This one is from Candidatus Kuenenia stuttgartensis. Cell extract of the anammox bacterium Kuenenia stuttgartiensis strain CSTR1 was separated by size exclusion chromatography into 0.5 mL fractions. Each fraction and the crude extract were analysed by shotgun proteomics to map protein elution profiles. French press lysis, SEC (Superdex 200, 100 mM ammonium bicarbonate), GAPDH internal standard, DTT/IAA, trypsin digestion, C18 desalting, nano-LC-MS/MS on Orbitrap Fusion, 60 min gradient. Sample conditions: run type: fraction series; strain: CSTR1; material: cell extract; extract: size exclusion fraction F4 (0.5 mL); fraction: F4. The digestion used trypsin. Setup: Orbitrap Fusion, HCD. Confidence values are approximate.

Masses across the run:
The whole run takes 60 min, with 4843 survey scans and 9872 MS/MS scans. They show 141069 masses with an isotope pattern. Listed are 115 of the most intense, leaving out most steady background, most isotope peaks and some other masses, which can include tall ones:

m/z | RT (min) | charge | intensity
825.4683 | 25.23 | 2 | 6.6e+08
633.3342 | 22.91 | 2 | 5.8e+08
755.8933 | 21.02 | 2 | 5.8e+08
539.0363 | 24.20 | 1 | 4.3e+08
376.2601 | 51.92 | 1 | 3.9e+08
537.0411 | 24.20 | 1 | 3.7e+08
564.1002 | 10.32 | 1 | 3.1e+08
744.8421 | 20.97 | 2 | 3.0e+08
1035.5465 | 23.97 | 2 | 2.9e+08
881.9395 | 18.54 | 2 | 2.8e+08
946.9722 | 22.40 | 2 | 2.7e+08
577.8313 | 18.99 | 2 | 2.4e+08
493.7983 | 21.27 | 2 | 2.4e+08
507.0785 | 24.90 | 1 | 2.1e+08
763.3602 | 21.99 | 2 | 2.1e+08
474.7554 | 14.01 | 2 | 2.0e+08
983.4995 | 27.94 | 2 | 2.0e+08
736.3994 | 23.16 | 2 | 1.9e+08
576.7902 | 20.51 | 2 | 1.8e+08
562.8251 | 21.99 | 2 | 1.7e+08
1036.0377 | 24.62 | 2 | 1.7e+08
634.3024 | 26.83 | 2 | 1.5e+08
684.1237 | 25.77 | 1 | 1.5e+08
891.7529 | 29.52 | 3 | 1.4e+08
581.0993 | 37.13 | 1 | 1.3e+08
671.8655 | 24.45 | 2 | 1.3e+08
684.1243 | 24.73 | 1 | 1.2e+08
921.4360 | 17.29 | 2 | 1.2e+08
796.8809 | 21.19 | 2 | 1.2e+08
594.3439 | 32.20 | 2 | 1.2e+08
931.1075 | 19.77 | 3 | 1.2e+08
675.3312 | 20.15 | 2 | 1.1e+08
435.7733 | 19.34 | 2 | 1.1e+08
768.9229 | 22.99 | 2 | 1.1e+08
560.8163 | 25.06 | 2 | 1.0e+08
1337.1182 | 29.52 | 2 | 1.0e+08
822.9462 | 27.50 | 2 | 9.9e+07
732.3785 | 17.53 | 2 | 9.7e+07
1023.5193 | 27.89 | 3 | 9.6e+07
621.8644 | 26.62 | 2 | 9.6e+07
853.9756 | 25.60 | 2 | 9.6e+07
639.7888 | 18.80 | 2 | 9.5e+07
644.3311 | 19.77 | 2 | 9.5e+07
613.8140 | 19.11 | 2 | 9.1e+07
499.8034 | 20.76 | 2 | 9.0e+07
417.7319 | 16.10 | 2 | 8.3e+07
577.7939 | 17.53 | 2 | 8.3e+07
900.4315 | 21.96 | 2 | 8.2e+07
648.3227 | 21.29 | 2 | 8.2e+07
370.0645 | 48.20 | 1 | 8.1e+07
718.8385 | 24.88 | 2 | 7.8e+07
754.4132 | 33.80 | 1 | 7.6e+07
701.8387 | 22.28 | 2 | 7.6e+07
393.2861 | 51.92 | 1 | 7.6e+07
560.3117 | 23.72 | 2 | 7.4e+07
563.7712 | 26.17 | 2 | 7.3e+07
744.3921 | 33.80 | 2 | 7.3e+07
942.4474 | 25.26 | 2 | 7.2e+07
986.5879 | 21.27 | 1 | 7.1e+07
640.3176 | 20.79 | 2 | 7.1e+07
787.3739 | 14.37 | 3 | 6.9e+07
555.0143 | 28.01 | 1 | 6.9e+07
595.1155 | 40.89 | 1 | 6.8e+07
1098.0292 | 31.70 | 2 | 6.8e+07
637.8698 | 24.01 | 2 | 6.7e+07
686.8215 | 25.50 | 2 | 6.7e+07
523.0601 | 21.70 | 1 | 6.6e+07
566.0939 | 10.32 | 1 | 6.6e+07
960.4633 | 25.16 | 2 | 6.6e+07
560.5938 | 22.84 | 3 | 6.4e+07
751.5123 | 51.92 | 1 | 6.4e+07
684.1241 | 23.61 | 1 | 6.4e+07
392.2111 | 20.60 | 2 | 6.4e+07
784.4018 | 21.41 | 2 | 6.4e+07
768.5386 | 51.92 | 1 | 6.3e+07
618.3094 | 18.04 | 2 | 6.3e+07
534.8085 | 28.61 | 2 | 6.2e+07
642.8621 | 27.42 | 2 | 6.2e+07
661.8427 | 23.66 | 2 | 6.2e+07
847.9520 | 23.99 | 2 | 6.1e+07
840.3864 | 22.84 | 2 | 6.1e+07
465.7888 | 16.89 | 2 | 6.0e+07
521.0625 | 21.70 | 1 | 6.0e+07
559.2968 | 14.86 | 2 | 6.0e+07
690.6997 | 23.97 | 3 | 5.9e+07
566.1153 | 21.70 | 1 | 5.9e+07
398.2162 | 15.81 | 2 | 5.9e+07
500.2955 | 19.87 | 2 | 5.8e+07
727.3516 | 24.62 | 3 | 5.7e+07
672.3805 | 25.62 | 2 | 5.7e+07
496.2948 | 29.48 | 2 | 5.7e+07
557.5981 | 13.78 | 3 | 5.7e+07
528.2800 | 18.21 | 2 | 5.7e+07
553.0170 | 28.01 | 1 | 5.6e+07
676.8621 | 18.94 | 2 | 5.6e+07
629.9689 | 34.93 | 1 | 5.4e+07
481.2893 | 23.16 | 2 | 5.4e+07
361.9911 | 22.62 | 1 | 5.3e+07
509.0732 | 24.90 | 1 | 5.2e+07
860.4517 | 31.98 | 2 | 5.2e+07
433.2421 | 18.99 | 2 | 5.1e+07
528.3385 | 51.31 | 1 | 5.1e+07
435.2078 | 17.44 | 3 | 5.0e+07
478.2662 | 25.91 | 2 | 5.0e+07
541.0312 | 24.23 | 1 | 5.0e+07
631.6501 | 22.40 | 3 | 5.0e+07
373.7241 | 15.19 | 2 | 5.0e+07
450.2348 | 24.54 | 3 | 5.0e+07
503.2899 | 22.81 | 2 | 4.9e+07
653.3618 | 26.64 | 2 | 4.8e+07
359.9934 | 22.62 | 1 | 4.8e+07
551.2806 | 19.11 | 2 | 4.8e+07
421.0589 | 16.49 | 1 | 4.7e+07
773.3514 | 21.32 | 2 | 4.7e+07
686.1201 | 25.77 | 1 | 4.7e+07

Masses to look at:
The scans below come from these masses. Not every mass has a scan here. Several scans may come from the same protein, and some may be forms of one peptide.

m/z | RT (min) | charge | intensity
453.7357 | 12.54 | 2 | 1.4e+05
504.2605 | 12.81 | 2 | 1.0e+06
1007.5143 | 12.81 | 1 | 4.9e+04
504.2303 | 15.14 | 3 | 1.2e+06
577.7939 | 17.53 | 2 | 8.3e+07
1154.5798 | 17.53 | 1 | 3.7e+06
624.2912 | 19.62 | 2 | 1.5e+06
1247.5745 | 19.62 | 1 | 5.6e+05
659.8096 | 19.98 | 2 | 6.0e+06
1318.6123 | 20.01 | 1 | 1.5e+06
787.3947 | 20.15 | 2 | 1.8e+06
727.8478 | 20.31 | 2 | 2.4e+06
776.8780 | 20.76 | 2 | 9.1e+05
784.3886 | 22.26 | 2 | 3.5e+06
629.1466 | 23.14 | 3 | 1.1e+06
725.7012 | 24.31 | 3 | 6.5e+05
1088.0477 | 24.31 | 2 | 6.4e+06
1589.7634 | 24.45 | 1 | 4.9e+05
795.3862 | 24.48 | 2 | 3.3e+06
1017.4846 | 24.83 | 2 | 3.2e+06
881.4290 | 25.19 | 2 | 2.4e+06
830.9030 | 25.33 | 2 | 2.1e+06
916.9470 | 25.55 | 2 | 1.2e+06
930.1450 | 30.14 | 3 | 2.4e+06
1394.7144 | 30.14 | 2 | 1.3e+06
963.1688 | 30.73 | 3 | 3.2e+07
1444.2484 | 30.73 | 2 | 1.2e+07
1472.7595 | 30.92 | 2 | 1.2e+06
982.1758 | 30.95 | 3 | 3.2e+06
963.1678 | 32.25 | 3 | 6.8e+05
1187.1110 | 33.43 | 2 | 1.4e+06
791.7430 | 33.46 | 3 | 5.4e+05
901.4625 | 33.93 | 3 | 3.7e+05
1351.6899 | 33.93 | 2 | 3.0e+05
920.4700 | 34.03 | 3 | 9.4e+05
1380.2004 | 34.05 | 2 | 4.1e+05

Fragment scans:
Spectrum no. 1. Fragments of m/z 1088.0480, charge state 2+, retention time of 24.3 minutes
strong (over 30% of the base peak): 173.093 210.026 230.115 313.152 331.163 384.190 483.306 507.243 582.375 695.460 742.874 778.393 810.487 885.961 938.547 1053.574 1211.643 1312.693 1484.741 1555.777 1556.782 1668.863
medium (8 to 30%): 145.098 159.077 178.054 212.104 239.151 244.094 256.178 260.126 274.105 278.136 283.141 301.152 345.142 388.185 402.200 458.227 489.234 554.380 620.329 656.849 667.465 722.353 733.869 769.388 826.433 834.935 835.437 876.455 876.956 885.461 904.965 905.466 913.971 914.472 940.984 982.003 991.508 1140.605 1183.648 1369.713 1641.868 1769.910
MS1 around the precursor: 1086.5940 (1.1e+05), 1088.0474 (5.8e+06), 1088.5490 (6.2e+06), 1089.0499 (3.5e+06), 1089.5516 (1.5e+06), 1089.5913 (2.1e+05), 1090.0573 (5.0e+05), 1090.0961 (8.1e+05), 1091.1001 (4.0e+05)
Proposed peptides:
#1 VRVQVIDQDSATGDALTGATAS, 99%
Interpreted peaks: internal-AT-CO 145.10, y2-H2O 159.08, internal-AT 173.09, internal-ATG-H2O 212.10, internal-ATG 230.12, b2-NH3 239.15, internal-DQ 244.09, b2 256.18, y3-H2O 260.13, internal-DSA 274.11, y3 278.14, internal-GATA 301.15, y4-H2O 331.16, internal-ATGD 345.14, y5-H2O 388.19, b4 483.31, y6-H2O 489.23, y6 507.24, a5 554.38, b5 582.38, y7 620.33, b12^2+ 656.85, a6 667.47, b6 695.46, b14-H2O^2+ 733.87, b14^2+ 742.87, b15-H2O^2+ 769.39, b15^2+ 778.39, b7 810.49, b16^2+ 834.94, b16^2+ 13C 835.44, b17-H2O^2+ 876.46, b17-H2O^2+ 13C 876.96, b17^2+ 885.46, b17^2+ 13C 885.96, b18-H2O^2+ 904.97, b18-H2O^2+ 13C 905.47, b18^2+ 913.97, b18^2+ 13C 914.47, b8 938.55, b19-NH3^2+ 940.98, b20-NH3^2+ 991.51, b9 1053.57, b10 1140.61, a11 1183.65, b11 1211.64, b12 1312.69, b13 1369.71, b14 1484.74, b15 1555.78, b15 13C 1556.78, b16 1668.86, b17 1769.91

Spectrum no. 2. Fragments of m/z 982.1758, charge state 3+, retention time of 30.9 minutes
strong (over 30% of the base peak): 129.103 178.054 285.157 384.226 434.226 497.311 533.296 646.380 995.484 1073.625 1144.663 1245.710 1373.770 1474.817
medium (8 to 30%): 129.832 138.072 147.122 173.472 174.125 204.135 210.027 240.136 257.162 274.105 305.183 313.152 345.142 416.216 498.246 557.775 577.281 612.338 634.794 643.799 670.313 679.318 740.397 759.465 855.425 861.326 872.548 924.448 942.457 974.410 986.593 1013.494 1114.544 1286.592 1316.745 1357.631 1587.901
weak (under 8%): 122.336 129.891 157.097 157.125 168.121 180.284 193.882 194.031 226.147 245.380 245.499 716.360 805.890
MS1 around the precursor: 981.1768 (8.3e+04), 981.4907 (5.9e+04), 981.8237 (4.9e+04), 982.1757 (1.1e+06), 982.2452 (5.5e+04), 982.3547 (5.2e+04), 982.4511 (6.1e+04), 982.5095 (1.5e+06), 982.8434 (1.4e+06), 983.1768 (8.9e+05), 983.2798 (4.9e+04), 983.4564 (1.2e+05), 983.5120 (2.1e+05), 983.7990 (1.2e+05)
Proposed peptides:
#1 [Carbamidomethyl]-VQVIDQDSATGDALTGATASNIILVETGK, 85%
Interpreted peaks: a1 129.10, b1 157.10, y2 204.14, a2 257.16, internal-DSA 274.11, b2 285.16, y3 305.18, internal-ATGD 345.14, b3 384.23, y4-H2O 416.22, y4 434.23, b4 497.31, y5 533.30, b5 612.34, y6 646.38, b6 740.40, y7 759.47, b7 855.43, y8 872.55, b8-H2O 924.45, b8 942.46, y9 986.59, b9-H2O 995.48, b9 1013.49, y10 1073.63, b10 1114.54, y11 1144.66, y12 1245.71, b12 1286.59, y13 1316.75, b13 1357.63, y14 1373.77, y15 1474.82, y16 1587.90

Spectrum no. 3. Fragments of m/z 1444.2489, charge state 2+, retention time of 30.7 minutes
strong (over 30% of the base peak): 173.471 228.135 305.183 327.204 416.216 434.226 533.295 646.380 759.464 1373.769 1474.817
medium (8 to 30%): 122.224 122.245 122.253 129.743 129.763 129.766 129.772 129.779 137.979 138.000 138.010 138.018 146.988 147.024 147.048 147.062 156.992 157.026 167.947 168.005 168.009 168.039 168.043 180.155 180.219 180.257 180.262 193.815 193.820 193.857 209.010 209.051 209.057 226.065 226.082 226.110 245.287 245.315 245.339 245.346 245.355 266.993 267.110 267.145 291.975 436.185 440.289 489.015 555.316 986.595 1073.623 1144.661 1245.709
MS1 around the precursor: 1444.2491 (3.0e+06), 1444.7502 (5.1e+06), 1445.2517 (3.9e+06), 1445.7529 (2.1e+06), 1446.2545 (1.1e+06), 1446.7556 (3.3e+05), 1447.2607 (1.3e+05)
Compared with scan 2, this peptide measures about 57.02 Da lighter. Recurring here: scan 2's y6, y7, y9, y10, y11, y12, y14 and y15. Shifted by that mass: that scan's b2 to 228.14, b3 to 327.20, b4 to 440.29, b5 to 555.32.
Proposed peptides:
#1 VQVIDQDSATGDALTGATASNIILVETGK, 99%
Interpreted peaks: b2 228.14, y3 305.18, b3 327.20, y4-H2O 416.22, y4 434.23, b4 440.29, y5 533.30, b5 555.32, y6 646.38, y7 759.46, y9 986.60, y10 1073.62, y11 1144.66, y12 1245.71, y14 1373.77, y15 1474.82

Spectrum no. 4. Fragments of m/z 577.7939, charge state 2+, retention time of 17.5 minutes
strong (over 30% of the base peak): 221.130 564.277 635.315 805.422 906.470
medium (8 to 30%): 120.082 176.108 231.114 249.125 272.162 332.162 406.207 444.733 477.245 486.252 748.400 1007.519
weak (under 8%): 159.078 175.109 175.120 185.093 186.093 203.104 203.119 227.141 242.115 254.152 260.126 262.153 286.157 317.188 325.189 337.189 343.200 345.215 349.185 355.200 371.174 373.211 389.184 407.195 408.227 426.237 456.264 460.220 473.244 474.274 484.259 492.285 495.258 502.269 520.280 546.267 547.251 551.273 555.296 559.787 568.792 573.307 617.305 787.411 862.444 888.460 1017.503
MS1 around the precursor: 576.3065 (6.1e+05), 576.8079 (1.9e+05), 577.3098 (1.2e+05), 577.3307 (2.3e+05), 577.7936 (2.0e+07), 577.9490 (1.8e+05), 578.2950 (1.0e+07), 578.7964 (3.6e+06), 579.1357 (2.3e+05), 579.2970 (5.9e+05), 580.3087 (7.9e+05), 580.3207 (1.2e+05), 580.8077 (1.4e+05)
Proposed peptides:
#1 FTTGLASAGSSR, 99%
Interpreted peaks: Imm-F 120.08, internal-TG 159.08, internal-TT-CO 175.11, y1 175.12, internal-TT-H2O 185.09, internal-TT 203.10, a2 221.13, b2-H2O 231.11, internal-TTG-H2O 242.12, b2 249.13, internal-TGL-H2O 254.15, internal-TTG 260.13, y2 262.15, internal-TGL 272.16, b3-H2O 332.16, internal-TGLA 343.20, y3 349.19, internal-TTGL 373.21, b4-H2O 389.18, y4 406.21, b4 407.20, y10-H2O^2+ 444.73, y5-NH3 460.22, y5 477.25, a5 492.29, y11-H2O^2+ 495.26, b5-H2O 502.27, b5 520.28, y6-H2O 546.27, y6-NH3 547.25, y6 564.28, p-H2O^2+ 568.79, b6-H2O 573.31, y7-H2O 617.31, y7 635.32, y8 748.40, y9-H2O 787.41, y9 805.42, y10-H2O 888.46, y10 906.47, y11 1007.52

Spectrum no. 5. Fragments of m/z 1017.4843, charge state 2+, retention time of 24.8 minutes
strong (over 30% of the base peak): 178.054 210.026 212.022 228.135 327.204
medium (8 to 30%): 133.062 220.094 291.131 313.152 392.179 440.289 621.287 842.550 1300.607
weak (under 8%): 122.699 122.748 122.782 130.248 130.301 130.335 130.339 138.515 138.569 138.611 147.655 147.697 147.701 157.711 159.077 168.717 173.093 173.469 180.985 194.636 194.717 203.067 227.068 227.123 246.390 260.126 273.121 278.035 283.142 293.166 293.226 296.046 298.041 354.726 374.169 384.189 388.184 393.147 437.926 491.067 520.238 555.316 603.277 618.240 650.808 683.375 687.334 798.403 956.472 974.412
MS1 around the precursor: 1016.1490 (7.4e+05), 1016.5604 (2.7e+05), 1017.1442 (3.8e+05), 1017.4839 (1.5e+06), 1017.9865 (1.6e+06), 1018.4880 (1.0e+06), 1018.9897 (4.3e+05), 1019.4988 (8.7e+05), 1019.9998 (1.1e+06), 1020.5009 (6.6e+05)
Compared with scan 3, this peptide measures about 853.53 Da lighter. The peaks in common include that scan's b2, b3, b4 and b5. Shifted by that mass: that scan's y9 to 133.06 (y1 here), y10 to 220.09 (y2 here), y11 to 291.13 (y3 here), y12 to 392.18 (y4 here), y14 to 520.24 (y6 here).
Proposed peptides:
#1 VQVIDQDSATGDALTGATASN, 99%
Interpreted peaks: y1 133.06, y2-NH3 203.07, y2 220.09, b2 228.14, internal-SAT 260.13, y3-H2O 273.12, y3 291.13, b3 327.20, y4-H2O 374.17, y4 392.18, b4 440.29, y6 520.24, b5 555.32, y7-H2O 603.28, y7 621.29, b6 683.38, b7 798.40, b9 956.47, b13 1300.61

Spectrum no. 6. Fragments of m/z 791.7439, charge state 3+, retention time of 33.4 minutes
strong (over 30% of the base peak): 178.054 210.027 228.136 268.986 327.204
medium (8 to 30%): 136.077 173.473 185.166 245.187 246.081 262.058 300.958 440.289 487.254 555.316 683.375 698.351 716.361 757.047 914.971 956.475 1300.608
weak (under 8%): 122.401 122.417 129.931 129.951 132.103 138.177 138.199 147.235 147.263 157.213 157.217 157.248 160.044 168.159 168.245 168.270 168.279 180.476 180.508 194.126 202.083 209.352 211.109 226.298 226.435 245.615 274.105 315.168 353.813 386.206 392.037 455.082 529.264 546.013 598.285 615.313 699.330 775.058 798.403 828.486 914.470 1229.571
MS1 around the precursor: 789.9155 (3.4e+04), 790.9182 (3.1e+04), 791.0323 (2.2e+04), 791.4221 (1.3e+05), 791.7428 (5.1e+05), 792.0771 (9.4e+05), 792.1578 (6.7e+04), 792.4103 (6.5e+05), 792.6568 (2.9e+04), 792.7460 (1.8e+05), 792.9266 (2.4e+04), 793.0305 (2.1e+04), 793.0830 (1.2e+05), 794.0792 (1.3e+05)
Compared with scan 5, this peptide measures about 339.26 Da heavier. Recurring here: scan 5's b2, b3, b4, b5, b6, b7, b9 and b13.
Proposed peptides:
#1 VQVIDQDSATGDALTGATASNIIL, 90%
Interpreted peaks: y1 132.10, b2-NH3 211.11, b2 228.14, y2 245.19, internal-DSA 274.11, internal-SNI 315.17, b3 327.20, internal-ASNI 386.21, b4 440.29, b5 555.32, b6 683.38, b7 798.40, b9 956.48, b12 1229.57, b13 1300.61

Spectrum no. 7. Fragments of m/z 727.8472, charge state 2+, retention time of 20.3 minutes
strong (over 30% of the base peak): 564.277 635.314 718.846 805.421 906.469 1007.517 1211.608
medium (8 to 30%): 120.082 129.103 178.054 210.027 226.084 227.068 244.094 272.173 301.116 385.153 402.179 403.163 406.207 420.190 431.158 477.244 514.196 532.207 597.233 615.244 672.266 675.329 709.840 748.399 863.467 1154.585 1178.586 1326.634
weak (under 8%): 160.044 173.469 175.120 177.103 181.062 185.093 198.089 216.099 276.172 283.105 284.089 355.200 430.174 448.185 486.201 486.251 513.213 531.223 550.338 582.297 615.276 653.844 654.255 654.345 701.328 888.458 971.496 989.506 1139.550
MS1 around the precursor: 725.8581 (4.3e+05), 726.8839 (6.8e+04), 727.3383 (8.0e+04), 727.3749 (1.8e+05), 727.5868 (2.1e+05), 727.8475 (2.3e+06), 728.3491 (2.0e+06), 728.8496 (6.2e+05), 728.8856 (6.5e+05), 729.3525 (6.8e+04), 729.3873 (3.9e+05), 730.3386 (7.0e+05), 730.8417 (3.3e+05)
Relative to scan 4, the neutral mass is about 300.11 Da heavier. Recurring here: scan 4's y4, y5, y6, y7, y8, y9, y10 and y11.
Proposed peptides:
#1 QDGFTTGLASAGSSR, 99%
Interpreted peaks: Imm-F 120.08, y1 175.12, a2 216.10, b2-H2O 226.08, b2-NH3 227.07, b2 244.09, b3-H2O 283.11, b3-NH3 284.09, b3 301.12, y4 406.21, a4 420.19, b4-H2O 430.17, b4-NH3 431.16, b4 448.19, y5 477.24, b5-H2O 531.22, b5-NH3 532.21, y6 564.28, y7 635.31, p-H2O^2+ 718.85, y8 748.40, y9 805.42, y10-H2O 888.46, y10 906.47, y11-H2O 989.51, y11 1007.52, y12 1154.59, y13 1211.61, y14 1326.63

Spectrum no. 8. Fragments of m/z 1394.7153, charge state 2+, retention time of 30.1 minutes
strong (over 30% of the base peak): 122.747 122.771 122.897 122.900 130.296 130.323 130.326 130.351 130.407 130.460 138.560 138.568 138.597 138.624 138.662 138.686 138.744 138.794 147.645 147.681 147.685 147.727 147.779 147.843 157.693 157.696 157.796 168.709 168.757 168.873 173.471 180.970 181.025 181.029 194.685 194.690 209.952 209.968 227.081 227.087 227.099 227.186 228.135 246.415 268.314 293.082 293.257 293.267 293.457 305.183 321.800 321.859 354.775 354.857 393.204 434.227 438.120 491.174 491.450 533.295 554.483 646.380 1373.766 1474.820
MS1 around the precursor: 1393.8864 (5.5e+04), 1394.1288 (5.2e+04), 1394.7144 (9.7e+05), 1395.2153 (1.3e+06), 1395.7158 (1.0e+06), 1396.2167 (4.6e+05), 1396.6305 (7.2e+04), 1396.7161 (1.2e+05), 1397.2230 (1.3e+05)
Compared with scan 3, this peptide measures about 99.07 Da lighter. Shared peaks include scan 3's y3, y4, y5, y6, y14 and y15. Moved by the same mass: scan 3's b3 to 228.14 (b2 here).
Proposed peptides:
#1 QVIDQDSATGDALTGATASNIILVETGK, 90%
Interpreted peaks: b2 228.14, y3 305.18, y4 434.23, y5 533.30, y6 646.38, y14 1373.77, y15 1474.82

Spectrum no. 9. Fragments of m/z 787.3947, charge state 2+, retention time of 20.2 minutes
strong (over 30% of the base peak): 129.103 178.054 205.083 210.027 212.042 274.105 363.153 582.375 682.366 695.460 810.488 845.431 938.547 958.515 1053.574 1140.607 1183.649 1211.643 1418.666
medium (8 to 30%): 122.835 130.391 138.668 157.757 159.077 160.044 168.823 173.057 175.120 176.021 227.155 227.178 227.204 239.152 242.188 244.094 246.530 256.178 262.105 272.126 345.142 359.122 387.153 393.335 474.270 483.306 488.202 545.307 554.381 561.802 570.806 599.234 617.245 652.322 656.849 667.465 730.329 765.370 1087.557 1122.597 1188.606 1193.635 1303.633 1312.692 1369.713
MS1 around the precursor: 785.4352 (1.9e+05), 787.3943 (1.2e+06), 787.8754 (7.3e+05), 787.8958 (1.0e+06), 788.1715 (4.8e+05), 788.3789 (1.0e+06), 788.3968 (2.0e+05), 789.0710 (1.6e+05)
Against scan 1, the neutral mass is about 601.31 Da lighter. The peaks in common include that scan's b7, b8, b9, b10, b11, b12, b12^2+ and b13.
Proposed peptides:
#1 VRVQVIDQDSATGDA, 99%
Interpreted peaks: internal-SA 159.08, internal-GD 173.06, y2 205.08, b2-NH3 239.15, y3-H2O 244.09, b2 256.18, y3 262.11, internal-DSA 274.11, y4-H2O 345.14, internal-DQD 359.12, y4 363.15, b4 483.31, a5 554.38, b10-H2O^2+ 561.80, b10^2+ 570.81, b5 582.38, b12^2+ 656.85, a6 667.47, b6 695.46, b7 810.49, b8 938.55, b9 1053.57, b10-H2O 1122.60, b10 1140.61, a11 1183.65, b11-H2O 1193.64, b11 1211.64, b12 1312.69, b13 1369.71

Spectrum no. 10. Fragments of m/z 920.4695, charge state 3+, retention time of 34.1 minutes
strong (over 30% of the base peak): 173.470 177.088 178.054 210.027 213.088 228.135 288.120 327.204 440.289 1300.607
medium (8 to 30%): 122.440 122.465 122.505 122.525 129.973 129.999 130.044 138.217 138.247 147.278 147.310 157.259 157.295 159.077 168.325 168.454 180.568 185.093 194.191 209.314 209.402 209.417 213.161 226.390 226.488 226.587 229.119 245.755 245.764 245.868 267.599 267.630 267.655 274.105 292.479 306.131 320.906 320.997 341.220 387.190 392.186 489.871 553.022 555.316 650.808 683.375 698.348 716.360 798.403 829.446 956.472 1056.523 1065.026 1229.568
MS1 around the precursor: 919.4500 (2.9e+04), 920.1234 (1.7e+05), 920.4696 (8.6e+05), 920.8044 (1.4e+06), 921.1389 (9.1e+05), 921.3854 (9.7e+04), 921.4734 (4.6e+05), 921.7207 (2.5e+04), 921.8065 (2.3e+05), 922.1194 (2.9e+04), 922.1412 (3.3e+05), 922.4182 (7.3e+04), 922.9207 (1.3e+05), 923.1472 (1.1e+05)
Against scan 3, this peptide measures about 128.10 Da lighter. Recurring here: that scan's b2, b3, b4 and b5. Shifted by that mass: that scan's y3 to 177.09 (y2 here), y4 to 306.13 (y3 here).
Proposed peptides:
#1 VQVIDQDSATGDALTGATASNIILVETG, 90%
Interpreted peaks: y2-H2O 159.08, y2 177.09, b2 228.14, internal-DSA 274.11, y3-H2O 288.12, y3 306.13, b3 327.20, internal-QVI 341.22, y4-H2O 387.19, b4 440.29, b5 555.32, b6 683.38, b7 798.40, b9 956.47, b12 1229.57, b13 1300.61

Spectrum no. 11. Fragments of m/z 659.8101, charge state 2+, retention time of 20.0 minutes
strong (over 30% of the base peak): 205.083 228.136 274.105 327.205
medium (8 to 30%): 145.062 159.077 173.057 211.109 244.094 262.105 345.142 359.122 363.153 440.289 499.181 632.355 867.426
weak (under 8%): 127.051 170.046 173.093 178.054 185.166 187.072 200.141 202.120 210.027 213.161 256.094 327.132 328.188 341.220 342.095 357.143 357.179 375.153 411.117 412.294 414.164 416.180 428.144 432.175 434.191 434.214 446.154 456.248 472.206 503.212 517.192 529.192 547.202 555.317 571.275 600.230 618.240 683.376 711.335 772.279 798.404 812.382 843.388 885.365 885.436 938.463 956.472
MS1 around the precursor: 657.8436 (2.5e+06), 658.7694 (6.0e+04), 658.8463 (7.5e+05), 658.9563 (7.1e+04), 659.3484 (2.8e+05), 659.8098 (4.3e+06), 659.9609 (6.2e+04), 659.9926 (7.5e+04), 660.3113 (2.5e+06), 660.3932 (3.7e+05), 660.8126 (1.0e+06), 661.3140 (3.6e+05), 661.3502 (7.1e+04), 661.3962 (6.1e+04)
Against scan 9, this peptide measures about 255.17 Da lighter. Shared peaks include scan 9's y2, y3 and y4. Shifted by that mass: that scan's b4 to 228.14 (b2 here), b5 to 327.21 (b3 here), b6 to 440.29 (b4 here), b7 to 555.32 (b5 here), b8 to 683.38 (b6 here).
Proposed peptides:
#1 VQVIDQDSATGDA, 99%
Interpreted peaks: internal-GD-CO 145.06, internal-SA 159.08, internal-GD 173.06, internal-AT 173.09, internal-VI-CO 185.17, y2-H2O 187.07, a2 200.14, y2 205.08, b2-NH3 211.11, internal-VI 213.16, b2 228.14, y3-H2O 244.09, internal-DSA-H2O 256.09, y3 262.11, internal-DSA 274.11, b3 327.21, internal-VID 328.19, internal-QVI 341.22, y4-H2O 345.14, internal-IDQ 357.18, internal-DQD 359.12, y4 363.15, internal-DSAT 375.15, a4 412.29, y5-H2O 416.18, y5 434.19, b4 440.29, internal-DQDS 446.15, internal-QVID 456.25, internal-IDQD 472.21, y6-H2O 503.21, b5 555.32, y7-H2O 618.24, b6 683.38, b7 798.40, b8-H2O 867.43, b8 885.44, b9-H2O 938.46, b9 956.47

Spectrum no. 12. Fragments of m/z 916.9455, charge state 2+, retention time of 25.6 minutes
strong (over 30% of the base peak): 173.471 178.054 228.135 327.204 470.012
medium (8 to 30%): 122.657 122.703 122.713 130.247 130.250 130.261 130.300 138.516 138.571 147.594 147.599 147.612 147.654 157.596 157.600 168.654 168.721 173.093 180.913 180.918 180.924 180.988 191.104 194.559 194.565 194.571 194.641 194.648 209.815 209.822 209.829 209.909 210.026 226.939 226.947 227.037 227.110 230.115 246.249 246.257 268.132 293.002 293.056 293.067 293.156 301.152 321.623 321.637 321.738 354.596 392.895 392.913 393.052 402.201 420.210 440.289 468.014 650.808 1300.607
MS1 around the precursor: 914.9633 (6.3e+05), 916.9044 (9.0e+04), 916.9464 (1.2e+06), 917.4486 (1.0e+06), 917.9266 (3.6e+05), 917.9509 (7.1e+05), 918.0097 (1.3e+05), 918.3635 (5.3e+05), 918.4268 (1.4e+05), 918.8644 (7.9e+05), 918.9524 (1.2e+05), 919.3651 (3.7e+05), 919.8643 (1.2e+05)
Against scan 5, the neutral mass is about 201.08 Da lighter. The peaks in common include that scan's b2, b3, b4 and b13. Shifted by that mass: that scan's y4 to 191.10 (y2 here), y7 to 420.21 (y5 here).
Proposed peptides:
#1 VQVIDQDSATGDALTGATA, 90%
Interpreted peaks: y2-H2O 173.09, y2 191.10, b2 228.14, internal-ATG 230.12, y4-H2O 301.15, b3 327.20, y5-H2O 402.20, y5 420.21, b4 440.29, b13 1300.61

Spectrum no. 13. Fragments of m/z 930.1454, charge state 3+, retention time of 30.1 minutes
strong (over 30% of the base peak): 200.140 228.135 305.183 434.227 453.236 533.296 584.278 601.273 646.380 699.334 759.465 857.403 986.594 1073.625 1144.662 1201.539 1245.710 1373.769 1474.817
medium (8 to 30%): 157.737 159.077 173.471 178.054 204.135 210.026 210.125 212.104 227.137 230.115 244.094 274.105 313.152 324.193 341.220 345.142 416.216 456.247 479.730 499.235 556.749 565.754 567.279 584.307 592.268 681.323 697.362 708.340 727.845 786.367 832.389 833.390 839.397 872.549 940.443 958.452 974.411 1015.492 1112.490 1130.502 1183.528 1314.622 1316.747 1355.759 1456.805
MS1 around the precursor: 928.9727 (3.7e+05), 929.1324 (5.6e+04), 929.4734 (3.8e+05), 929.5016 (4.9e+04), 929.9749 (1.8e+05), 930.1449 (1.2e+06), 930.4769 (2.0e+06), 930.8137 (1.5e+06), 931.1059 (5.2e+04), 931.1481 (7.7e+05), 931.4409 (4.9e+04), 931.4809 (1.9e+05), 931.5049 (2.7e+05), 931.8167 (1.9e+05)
Same neutral mass as scan 8, at another charge and at about the same time. The peaks in common include that scan's b2, y3, y4, y5, y6, y14 and y15.
Proposed peptides:
#1 QVIDQDSATGDALTGATASNIILVETGK, 99%
Interpreted peaks: internal-SA 159.08, a2 200.14, y2 204.14, b2-H2O 210.13, internal-ATG-H2O 212.10, b2 228.14, internal-ATG 230.12, internal-DQ 244.09, internal-DSA 274.11, y3 305.18, b3-NH3 324.19, b3 341.22, internal-ATGD 345.14, y4-H2O 416.22, y4 434.23, b4 456.25, y5 533.30, b5-NH3 567.28, b5 584.31, y6 646.38, b6-H2O 681.32, b6 699.33, y7 759.47, b7 786.37, b8-H2O 839.40, b8 857.40, y8 872.55, b9-H2O 940.44, b9 958.45, y9 986.59, y10 1073.63, b11-H2O 1112.49, b11 1130.50, y11 1144.66, b12-H2O 1183.53, b12 1201.54, y12 1245.71, b13 1314.62, y13 1316.75, y14-H2O 1355.76, y14 1373.77, y15-H2O 1456.81, y15 1474.82

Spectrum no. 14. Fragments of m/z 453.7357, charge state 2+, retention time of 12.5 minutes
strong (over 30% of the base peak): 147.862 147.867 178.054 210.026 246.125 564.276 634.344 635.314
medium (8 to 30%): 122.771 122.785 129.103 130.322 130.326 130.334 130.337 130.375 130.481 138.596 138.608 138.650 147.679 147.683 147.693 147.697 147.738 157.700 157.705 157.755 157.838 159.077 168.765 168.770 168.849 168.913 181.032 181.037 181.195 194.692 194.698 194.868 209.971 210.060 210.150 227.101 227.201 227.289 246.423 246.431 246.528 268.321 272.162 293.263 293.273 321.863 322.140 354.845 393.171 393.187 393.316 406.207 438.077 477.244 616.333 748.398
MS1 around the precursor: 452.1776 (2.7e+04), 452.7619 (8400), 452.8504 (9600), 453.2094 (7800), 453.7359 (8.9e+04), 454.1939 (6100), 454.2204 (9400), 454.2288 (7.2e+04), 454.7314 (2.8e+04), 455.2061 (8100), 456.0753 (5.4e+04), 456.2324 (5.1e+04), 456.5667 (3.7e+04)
Compared with scan 4, this peptide measures about 248.12 Da lighter. The peaks in common include that scan's y4, y5, y6, y7 and y8. Moved by the same mass: that scan's b4 to 159.08 (b2 here), b5 to 272.16 (b3 here).
Proposed peptides:
#1 TGLASAGSSR, 99%
Interpreted peaks: b2 159.08, b3 272.16, y4 406.21, y5 477.24, y6 564.28, y7 635.31, y8 748.40

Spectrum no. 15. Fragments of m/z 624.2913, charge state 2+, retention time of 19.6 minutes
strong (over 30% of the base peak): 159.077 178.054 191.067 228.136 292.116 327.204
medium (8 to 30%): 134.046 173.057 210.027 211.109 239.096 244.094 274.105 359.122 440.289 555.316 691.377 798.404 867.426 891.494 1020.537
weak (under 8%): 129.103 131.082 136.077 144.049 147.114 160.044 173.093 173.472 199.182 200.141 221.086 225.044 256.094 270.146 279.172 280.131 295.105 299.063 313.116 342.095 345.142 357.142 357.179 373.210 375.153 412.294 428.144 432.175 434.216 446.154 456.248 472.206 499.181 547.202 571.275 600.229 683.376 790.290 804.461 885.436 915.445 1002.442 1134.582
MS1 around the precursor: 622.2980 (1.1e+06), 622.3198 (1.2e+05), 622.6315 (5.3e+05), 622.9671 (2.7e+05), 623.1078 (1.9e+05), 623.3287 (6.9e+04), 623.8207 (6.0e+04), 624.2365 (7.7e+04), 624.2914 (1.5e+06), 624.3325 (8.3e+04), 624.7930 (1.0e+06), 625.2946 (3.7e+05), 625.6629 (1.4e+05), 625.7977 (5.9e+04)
Compared with scan 11, the neutral mass is about 71.04 Da lighter. The peaks in common include scan 11's b2, b3, b4, b5, b6, b7 and b8. Moved by the same mass: scan 11's y2 to 134.05 (y1 here), y3 to 191.07 (y2 here), y4 to 292.12 (y3 here).
Proposed peptides:
#1 VQVIDQDSATGD, 99%
Interpreted peaks: internal-SA-CO 131.08, y1 134.05, internal-SA 159.08, y2-H2O 173.06, internal-AT 173.09, y2 191.07, a2 200.14, b2-NH3 211.11, b2 228.14, internal-DQ 244.09, y3-H2O 274.11, y3 292.12, b3 327.20, y4-H2O 345.14, internal-IDQ 357.18, internal-DQD 359.12, internal-DSAT 375.15, a4 412.29, y5-H2O 432.18, b4 440.29, internal-DQDS 446.15, internal-QVID 456.25, internal-IDQD 472.21, y6-H2O 547.20, b5 555.32, b6 683.38, y8-H2O 790.29, b7 798.40, b8-H2O 867.43, b8 885.44, y10-H2O 1002.44

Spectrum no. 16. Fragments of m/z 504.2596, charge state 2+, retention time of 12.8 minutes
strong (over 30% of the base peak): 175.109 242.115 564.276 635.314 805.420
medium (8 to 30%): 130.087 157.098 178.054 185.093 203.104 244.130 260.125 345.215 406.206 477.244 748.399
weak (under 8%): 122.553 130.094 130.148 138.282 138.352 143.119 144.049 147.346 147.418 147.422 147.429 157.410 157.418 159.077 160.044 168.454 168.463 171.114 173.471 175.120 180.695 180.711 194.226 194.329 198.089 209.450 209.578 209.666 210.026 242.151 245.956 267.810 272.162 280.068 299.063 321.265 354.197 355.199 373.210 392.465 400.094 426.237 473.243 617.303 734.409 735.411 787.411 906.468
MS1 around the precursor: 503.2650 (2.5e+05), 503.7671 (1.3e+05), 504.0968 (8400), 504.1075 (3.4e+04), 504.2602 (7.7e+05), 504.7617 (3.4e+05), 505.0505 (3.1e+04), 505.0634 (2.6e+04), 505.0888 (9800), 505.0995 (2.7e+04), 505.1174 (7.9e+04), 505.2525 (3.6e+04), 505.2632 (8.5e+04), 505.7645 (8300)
Relative to scan 14, the neutral mass is about 101.05 Da heavier. The peaks in common include that scan's y4, y5, y6, y7 and y8. Shifted by that mass: scan 14's b2 to 260.13 (b3 here), b3 to 373.21 (b4 here).
Proposed peptides:
#1 TTGLASAGSSR, 99%
Interpreted peaks: internal-GL-CO 143.12, internal-TG 159.08, internal-GL 171.11, a2 175.11, y1 175.12, b2-H2O 185.09, b2 203.10, b3-H2O 242.12, internal-GLA 242.15, b3 260.13, internal-TGL 272.16, a4 345.22, b4-H2O 355.20, b4 373.21, y4 406.21, b5-H2O 426.24, y5 477.24, y6 564.28, y7-H2O 617.30, y7 635.31, y8 748.40, y9-H2O 787.41, y9 805.42, y10 906.47

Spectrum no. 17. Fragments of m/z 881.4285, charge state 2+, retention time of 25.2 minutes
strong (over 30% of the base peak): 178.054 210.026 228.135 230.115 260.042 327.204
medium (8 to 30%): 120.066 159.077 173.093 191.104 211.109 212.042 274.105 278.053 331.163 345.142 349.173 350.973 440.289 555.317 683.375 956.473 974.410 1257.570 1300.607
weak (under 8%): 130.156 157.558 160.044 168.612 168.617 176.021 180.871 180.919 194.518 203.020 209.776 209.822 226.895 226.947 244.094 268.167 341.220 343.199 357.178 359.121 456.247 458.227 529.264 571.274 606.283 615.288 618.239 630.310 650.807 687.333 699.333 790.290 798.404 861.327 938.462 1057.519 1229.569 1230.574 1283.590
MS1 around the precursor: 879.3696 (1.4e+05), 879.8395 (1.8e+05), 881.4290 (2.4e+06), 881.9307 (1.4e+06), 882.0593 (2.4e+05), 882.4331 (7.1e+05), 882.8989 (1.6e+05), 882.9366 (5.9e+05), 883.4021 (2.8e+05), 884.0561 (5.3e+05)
Compared with scan 12, the neutral mass is about 71.03 Da lighter. The peaks in common include scan 12's b2, b3, b4 and b13. Shifted by that mass: that scan's y2 to 120.07 (y1 here), y5 to 349.17 (y4 here).
Proposed peptides:
#1 VQVIDQDSATGDALTGAT, 99%
Interpreted peaks: y1 120.07, internal-SA 159.08, y2-H2O 173.09, y2 191.10, b2-NH3 211.11, b2 228.14, y3-H2O 230.12, internal-DQ 244.09, internal-DSA 274.11, b3 327.20, y4-H2O 331.16, internal-QVI 341.22, internal-ALTG 343.20, internal-ATGD 345.14, y4 349.17, internal-IDQ 357.18, internal-DQD 359.12, b4 440.29, internal-QVID 456.25, b5 555.32, y7-H2O 630.31, b6 683.38, y8-H2O 687.33, b7 798.40, b9-H2O 938.46, b9 956.47, b10 1057.52, b12 1229.57, b12 13C 1230.57, b13-NH3 1283.59, b13 1300.61

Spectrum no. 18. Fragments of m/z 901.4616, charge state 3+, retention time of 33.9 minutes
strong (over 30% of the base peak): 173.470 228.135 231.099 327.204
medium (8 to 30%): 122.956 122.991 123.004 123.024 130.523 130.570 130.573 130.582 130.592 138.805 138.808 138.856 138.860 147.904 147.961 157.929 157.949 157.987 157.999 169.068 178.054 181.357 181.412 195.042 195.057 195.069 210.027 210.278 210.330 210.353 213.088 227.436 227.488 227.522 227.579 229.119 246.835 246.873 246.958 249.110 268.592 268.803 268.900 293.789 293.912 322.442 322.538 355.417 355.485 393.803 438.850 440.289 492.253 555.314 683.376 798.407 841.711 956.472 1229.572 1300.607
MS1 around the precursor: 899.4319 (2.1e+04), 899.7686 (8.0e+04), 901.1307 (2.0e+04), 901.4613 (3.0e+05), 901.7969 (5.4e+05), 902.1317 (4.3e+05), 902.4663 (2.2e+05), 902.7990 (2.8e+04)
Against scan 10, this peptide measures about 57.02 Da lighter. Shared peaks include that scan's b3, b4, b5, b6, b7, b9, b12 and b13. Moved by the same mass: that scan's y3 to 249.11 (y2 here).
Proposed peptides:
#1 VQVIDQDSATGDALTGATASNIILVET, 90%
Interpreted peaks: b2 228.14, y2-H2O 231.10, y2 249.11, b3 327.20, b4 440.29, b5 555.31, b6 683.38, b7 798.41, b9 956.47, b12 1229.57, b13 1300.61

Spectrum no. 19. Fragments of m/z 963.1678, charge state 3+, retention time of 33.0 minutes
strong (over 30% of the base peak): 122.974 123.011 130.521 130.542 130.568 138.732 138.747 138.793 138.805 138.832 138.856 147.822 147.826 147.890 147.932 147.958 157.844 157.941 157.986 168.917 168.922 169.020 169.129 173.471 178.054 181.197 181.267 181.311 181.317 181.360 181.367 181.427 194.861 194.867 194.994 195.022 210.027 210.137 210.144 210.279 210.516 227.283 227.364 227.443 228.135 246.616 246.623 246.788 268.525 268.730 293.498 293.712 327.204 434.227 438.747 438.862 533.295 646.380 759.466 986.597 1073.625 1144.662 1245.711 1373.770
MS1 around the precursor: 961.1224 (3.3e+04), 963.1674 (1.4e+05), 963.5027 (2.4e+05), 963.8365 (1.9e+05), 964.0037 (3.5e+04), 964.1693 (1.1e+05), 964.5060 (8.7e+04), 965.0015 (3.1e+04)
Same neutral mass as scan 3, at another charge, but 2 min later. The peaks in common include scan 3's y5, y6, y7, y9, y10, y11, y12 and y14.
Proposed peptides:
#1 VQVIDQDSATGDALTGATASNIILVETGK, 90%
Interpreted peaks: b2 228.14, b3 327.20, y4 434.23, y5 533.30, y6 646.38, y7 759.47, y9 986.60, y10 1073.63, y11 1144.66, y12 1245.71, y14 1373.77

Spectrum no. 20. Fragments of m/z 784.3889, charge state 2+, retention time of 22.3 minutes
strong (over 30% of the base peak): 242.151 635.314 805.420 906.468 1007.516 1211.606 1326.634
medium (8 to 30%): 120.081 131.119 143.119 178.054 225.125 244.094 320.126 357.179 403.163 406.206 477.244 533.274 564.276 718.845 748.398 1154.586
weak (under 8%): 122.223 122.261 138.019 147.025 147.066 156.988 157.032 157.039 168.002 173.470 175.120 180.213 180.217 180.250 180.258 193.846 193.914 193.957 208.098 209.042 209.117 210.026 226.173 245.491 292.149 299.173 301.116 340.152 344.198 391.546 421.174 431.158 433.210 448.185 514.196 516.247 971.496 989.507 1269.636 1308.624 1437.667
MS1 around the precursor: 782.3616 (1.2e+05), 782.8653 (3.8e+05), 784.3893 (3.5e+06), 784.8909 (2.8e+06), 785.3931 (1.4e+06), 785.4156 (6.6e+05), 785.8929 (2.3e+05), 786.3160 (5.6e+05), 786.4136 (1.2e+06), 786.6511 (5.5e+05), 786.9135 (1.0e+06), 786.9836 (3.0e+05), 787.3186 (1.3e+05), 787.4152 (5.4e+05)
Against scan 7, the neutral mass is about 113.08 Da heavier. Shared peaks include scan 7's y7, y8, y9, y10, y11, y12, y13 and y14. Shifted by that mass: scan 7's b2 to 357.18 (b3 here).
Proposed peptides:
#1 LQDGFTTGLASAGSSR, 99%
Interpreted peaks: Imm-F 120.08, y1 175.12, b2-NH3 225.13, b2 242.15, internal-QD 244.09, internal-QDG 301.12, internal-DGF 320.13, b3-NH3 340.15, b3 357.18, y4 406.21, internal-DGFT 421.17, internal-QDGF 448.19, y5 477.24, y6 564.28, y7 635.31, y15-H2O^2+ 718.85, y8 748.40, y9 805.42, y10 906.47, y11-H2O 989.51, y11 1007.52, y12 1154.59, y13 1211.61, y14-H2O 1308.62, y14 1326.63, y15-NH3 1437.67

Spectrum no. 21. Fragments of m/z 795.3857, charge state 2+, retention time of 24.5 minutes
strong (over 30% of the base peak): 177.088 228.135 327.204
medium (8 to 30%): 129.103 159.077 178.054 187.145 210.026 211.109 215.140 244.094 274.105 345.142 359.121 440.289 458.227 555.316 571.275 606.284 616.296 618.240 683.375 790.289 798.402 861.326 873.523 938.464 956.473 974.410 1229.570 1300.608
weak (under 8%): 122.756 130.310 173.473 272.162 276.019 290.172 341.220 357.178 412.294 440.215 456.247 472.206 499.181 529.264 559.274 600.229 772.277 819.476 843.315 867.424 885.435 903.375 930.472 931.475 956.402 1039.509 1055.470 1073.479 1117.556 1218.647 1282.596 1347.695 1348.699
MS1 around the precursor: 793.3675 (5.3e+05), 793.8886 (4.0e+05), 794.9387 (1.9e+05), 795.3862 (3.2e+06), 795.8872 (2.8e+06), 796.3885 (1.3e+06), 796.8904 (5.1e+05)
Against scan 17, this peptide measures about 172.09 Da lighter. The peaks in common include scan 17's b3, b4, b5, b6, b7, b9, b12 and b13. Moved by the same mass: that scan's b10 to 885.44 (b8 here), y4 to 177.09 (y2 here).
Proposed peptides:
#1 VQVIDQDSATGDALTG, 99%
Interpreted peaks: y2-H2O 159.08, y2 177.09, internal-LT-CO 187.15, b2-NH3 211.11, internal-LT 215.14, b2 228.14, internal-DQ 244.09, y3-H2O 272.16, internal-DSA 274.11, y3 290.17, b3 327.20, internal-QVI 341.22, internal-ATGD 345.14, internal-IDQ 357.18, internal-DQD 359.12, a4 412.29, b4 440.29, internal-QVID 456.25, y5-H2O 458.23, internal-IDQD 472.21, b5 555.32, y7-H2O 616.30, b6 683.38, b7 798.40, b8-H2O 867.42, b8 885.44, b9-H2O 938.46, b9 956.47, b10-H2O 1039.51, b12 1229.57, b13-H2O 1282.60, b13 1300.61

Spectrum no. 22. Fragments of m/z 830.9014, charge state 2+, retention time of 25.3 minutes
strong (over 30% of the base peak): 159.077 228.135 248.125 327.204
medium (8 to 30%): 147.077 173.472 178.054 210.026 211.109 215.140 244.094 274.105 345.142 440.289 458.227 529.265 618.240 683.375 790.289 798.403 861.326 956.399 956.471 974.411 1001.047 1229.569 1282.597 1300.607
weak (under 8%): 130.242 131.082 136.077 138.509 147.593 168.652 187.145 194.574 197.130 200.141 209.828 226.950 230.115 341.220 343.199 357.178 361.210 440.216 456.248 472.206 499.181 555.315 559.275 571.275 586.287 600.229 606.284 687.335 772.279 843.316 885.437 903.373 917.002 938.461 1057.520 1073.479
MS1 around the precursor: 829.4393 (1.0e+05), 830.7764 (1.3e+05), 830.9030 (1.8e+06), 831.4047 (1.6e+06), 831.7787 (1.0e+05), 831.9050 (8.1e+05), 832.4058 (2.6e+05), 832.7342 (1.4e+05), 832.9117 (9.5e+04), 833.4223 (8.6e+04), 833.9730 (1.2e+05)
Relative to scan 21, the neutral mass is about 71.03 Da heavier. Recurring here: that scan's b4, b5, b6, b7, b8, b9, b12 and b13. Moved by the same mass: that scan's y2 to 248.13 (y3 here), y3 to 361.21 (y4 here).
Proposed peptides:
#1 VQVIDQDSATGDALTGA, 99%
Interpreted peaks: internal-SA-CO 131.08, y2 147.08, internal-SA 159.08, internal-LT-CO 187.15, internal-LT-H2O 197.13, a2 200.14, b2-NH3 211.11, internal-LT 215.14, b2 228.14, y3-H2O 230.12, internal-DQ 244.09, y3 248.13, internal-DSA 274.11, b3 327.20, internal-QVI 341.22, y4-H2O 343.20, internal-ATGD 345.14, internal-IDQ 357.18, y4 361.21, b4 440.29, internal-QVID 456.25, internal-IDQD 472.21, y6-H2O 529.27, b5 555.32, y7-H2O 586.29, b6 683.38, y8-H2O 687.34, b7 798.40, b8 885.44, b9-H2O 938.46, b9 956.47, b10 1057.52, b12 1229.57, b13-H2O 1282.60, b13 1300.61

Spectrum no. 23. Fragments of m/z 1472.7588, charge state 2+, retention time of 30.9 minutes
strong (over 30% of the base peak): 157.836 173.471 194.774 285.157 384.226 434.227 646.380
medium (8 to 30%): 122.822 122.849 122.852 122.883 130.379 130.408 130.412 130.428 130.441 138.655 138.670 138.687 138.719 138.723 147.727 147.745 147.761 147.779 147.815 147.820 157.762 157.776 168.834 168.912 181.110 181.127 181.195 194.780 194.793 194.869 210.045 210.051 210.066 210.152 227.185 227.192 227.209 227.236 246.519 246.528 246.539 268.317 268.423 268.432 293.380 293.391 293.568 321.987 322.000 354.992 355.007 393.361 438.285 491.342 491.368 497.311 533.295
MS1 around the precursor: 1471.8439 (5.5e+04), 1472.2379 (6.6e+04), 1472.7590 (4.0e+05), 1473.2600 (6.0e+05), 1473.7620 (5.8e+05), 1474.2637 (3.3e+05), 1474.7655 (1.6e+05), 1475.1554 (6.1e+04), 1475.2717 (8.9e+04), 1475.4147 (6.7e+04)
Proposed peptides:
#1 [Carbamidomethyl]-VQVIDQDSATGDALTGATASNIILVETGK, 40%
Interpreted peaks: b2 285.16, b3 384.23, y4 434.23, b4 497.31, y5 533.30, y6 646.38

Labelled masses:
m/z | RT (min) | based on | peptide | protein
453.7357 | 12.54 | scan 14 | TGLASAGSSR | S-layer protein (A0A6G7GLF5)
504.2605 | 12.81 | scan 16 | TTGLASAGSSR | S-layer protein (A0A6G7GLF5)
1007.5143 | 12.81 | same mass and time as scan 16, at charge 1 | TTGLASAGSSR | S-layer protein (A0A6G7GLF5)
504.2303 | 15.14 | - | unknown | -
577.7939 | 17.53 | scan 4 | FTTGLASAGSSR | S-layer protein (A0A6G7GLF5)
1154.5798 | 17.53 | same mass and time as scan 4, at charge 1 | FTTGLASAGSSR | S-layer protein (A0A6G7GLF5)
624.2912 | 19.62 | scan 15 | VQVIDQDSATGD | S-layer protein (A0A6G7GLF5)
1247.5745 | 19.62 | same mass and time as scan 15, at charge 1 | VQVIDQDSATGD | S-layer protein (A0A6G7GLF5)
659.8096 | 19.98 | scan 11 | VQVIDQDSATGDA | S-layer protein (A0A6G7GLF5)
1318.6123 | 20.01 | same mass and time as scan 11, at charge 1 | VQVIDQDSATGDA | S-layer protein (A0A6G7GLF5)
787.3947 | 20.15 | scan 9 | VRVQVIDQDSATGDA | S-layer protein (A0A6G7GLF5)
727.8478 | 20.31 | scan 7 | QDGFTTGLASAGSSR | S-layer protein (A0A6G7GLF5)
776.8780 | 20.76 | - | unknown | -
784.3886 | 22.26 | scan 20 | LQDGFTTGLASAGSSR | S-layer protein (A0A6G7GLF5)
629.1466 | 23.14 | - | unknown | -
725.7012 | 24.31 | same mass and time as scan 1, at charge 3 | VRVQVIDQDSATGDALTGATAS | S-layer protein (A0A6G7GLF5)
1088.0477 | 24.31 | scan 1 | VRVQVIDQDSATGDALTGATAS | S-layer protein (A0A6G7GLF5)
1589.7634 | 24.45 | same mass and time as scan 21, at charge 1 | VQVIDQDSATGDALTG | S-layer protein (A0A6G7GLF5)
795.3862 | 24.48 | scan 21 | VQVIDQDSATGDALTG | S-layer protein (A0A6G7GLF5)
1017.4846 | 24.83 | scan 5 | VQVIDQDSATGDALTGATASN | S-layer protein (A0A6G7GLF5)
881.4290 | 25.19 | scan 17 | VQVIDQDSATGDALTGAT | S-layer protein (A0A6G7GLF5)
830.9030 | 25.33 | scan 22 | VQVIDQDSATGDALTGA | S-layer protein (A0A6G7GLF5)
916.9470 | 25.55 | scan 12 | VQVIDQDSATGDALTGATA | S-layer protein (A0A6G7GLF5)
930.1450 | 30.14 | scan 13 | QVIDQDSATGDALTGATASNIILVETGK | S-layer protein (A0A6G7GLF5)
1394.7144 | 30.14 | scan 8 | QVIDQDSATGDALTGATASNIILVETGK | S-layer protein (A0A6G7GLF5)
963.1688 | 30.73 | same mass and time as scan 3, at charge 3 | VQVIDQDSATGDALTGATASNIILVETGK | S-layer protein (A0A6G7GLF5)
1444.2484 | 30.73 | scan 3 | VQVIDQDSATGDALTGATASNIILVETGK | S-layer protein (A0A6G7GLF5)
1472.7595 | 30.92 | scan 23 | [Carbamidomethyl]-VQVIDQDSATGDALTGATASNIILVETGK (only a guess) | S-layer protein (A0A6G7GLF5), if the peptide is right
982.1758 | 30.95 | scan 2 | [Carbamidomethyl]-VQVIDQDSATGDALTGATASNIILVETGK | S-layer protein (A0A6G7GLF5)
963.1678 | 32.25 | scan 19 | VQVIDQDSATGDALTGATASNIILVETGK | S-layer protein (A0A6G7GLF5)
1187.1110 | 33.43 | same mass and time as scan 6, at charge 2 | VQVIDQDSATGDALTGATASNIIL | S-layer protein (A0A6G7GLF5)
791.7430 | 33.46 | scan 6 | VQVIDQDSATGDALTGATASNIIL | S-layer protein (A0A6G7GLF5)
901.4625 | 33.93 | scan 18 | VQVIDQDSATGDALTGATASNIILVET | S-layer protein (A0A6G7GLF5)
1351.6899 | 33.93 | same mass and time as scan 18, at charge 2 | VQVIDQDSATGDALTGATASNIILVET | S-layer protein (A0A6G7GLF5)
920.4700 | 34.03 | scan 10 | VQVIDQDSATGDALTGATASNIILVETG | S-layer protein (A0A6G7GLF5)
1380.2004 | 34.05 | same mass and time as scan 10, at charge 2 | VQVIDQDSATGDALTGATASNIILVETG | S-layer protein (A0A6G7GLF5)

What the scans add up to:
- Scans 1, 2, 3, 4, 5, 6, 7, 8, 9, 10, 11, 12, 13, 14, 15, 16, 17, 18, 19, 20, 21 and 22: 19 peptides of S-layer protein (KsCSTR_09970, A0A6G7GLF5, Kuenenia stuttgartiensis). These scans cover residues 238-284 of its 1563 residues. Scan 23 may belong here too.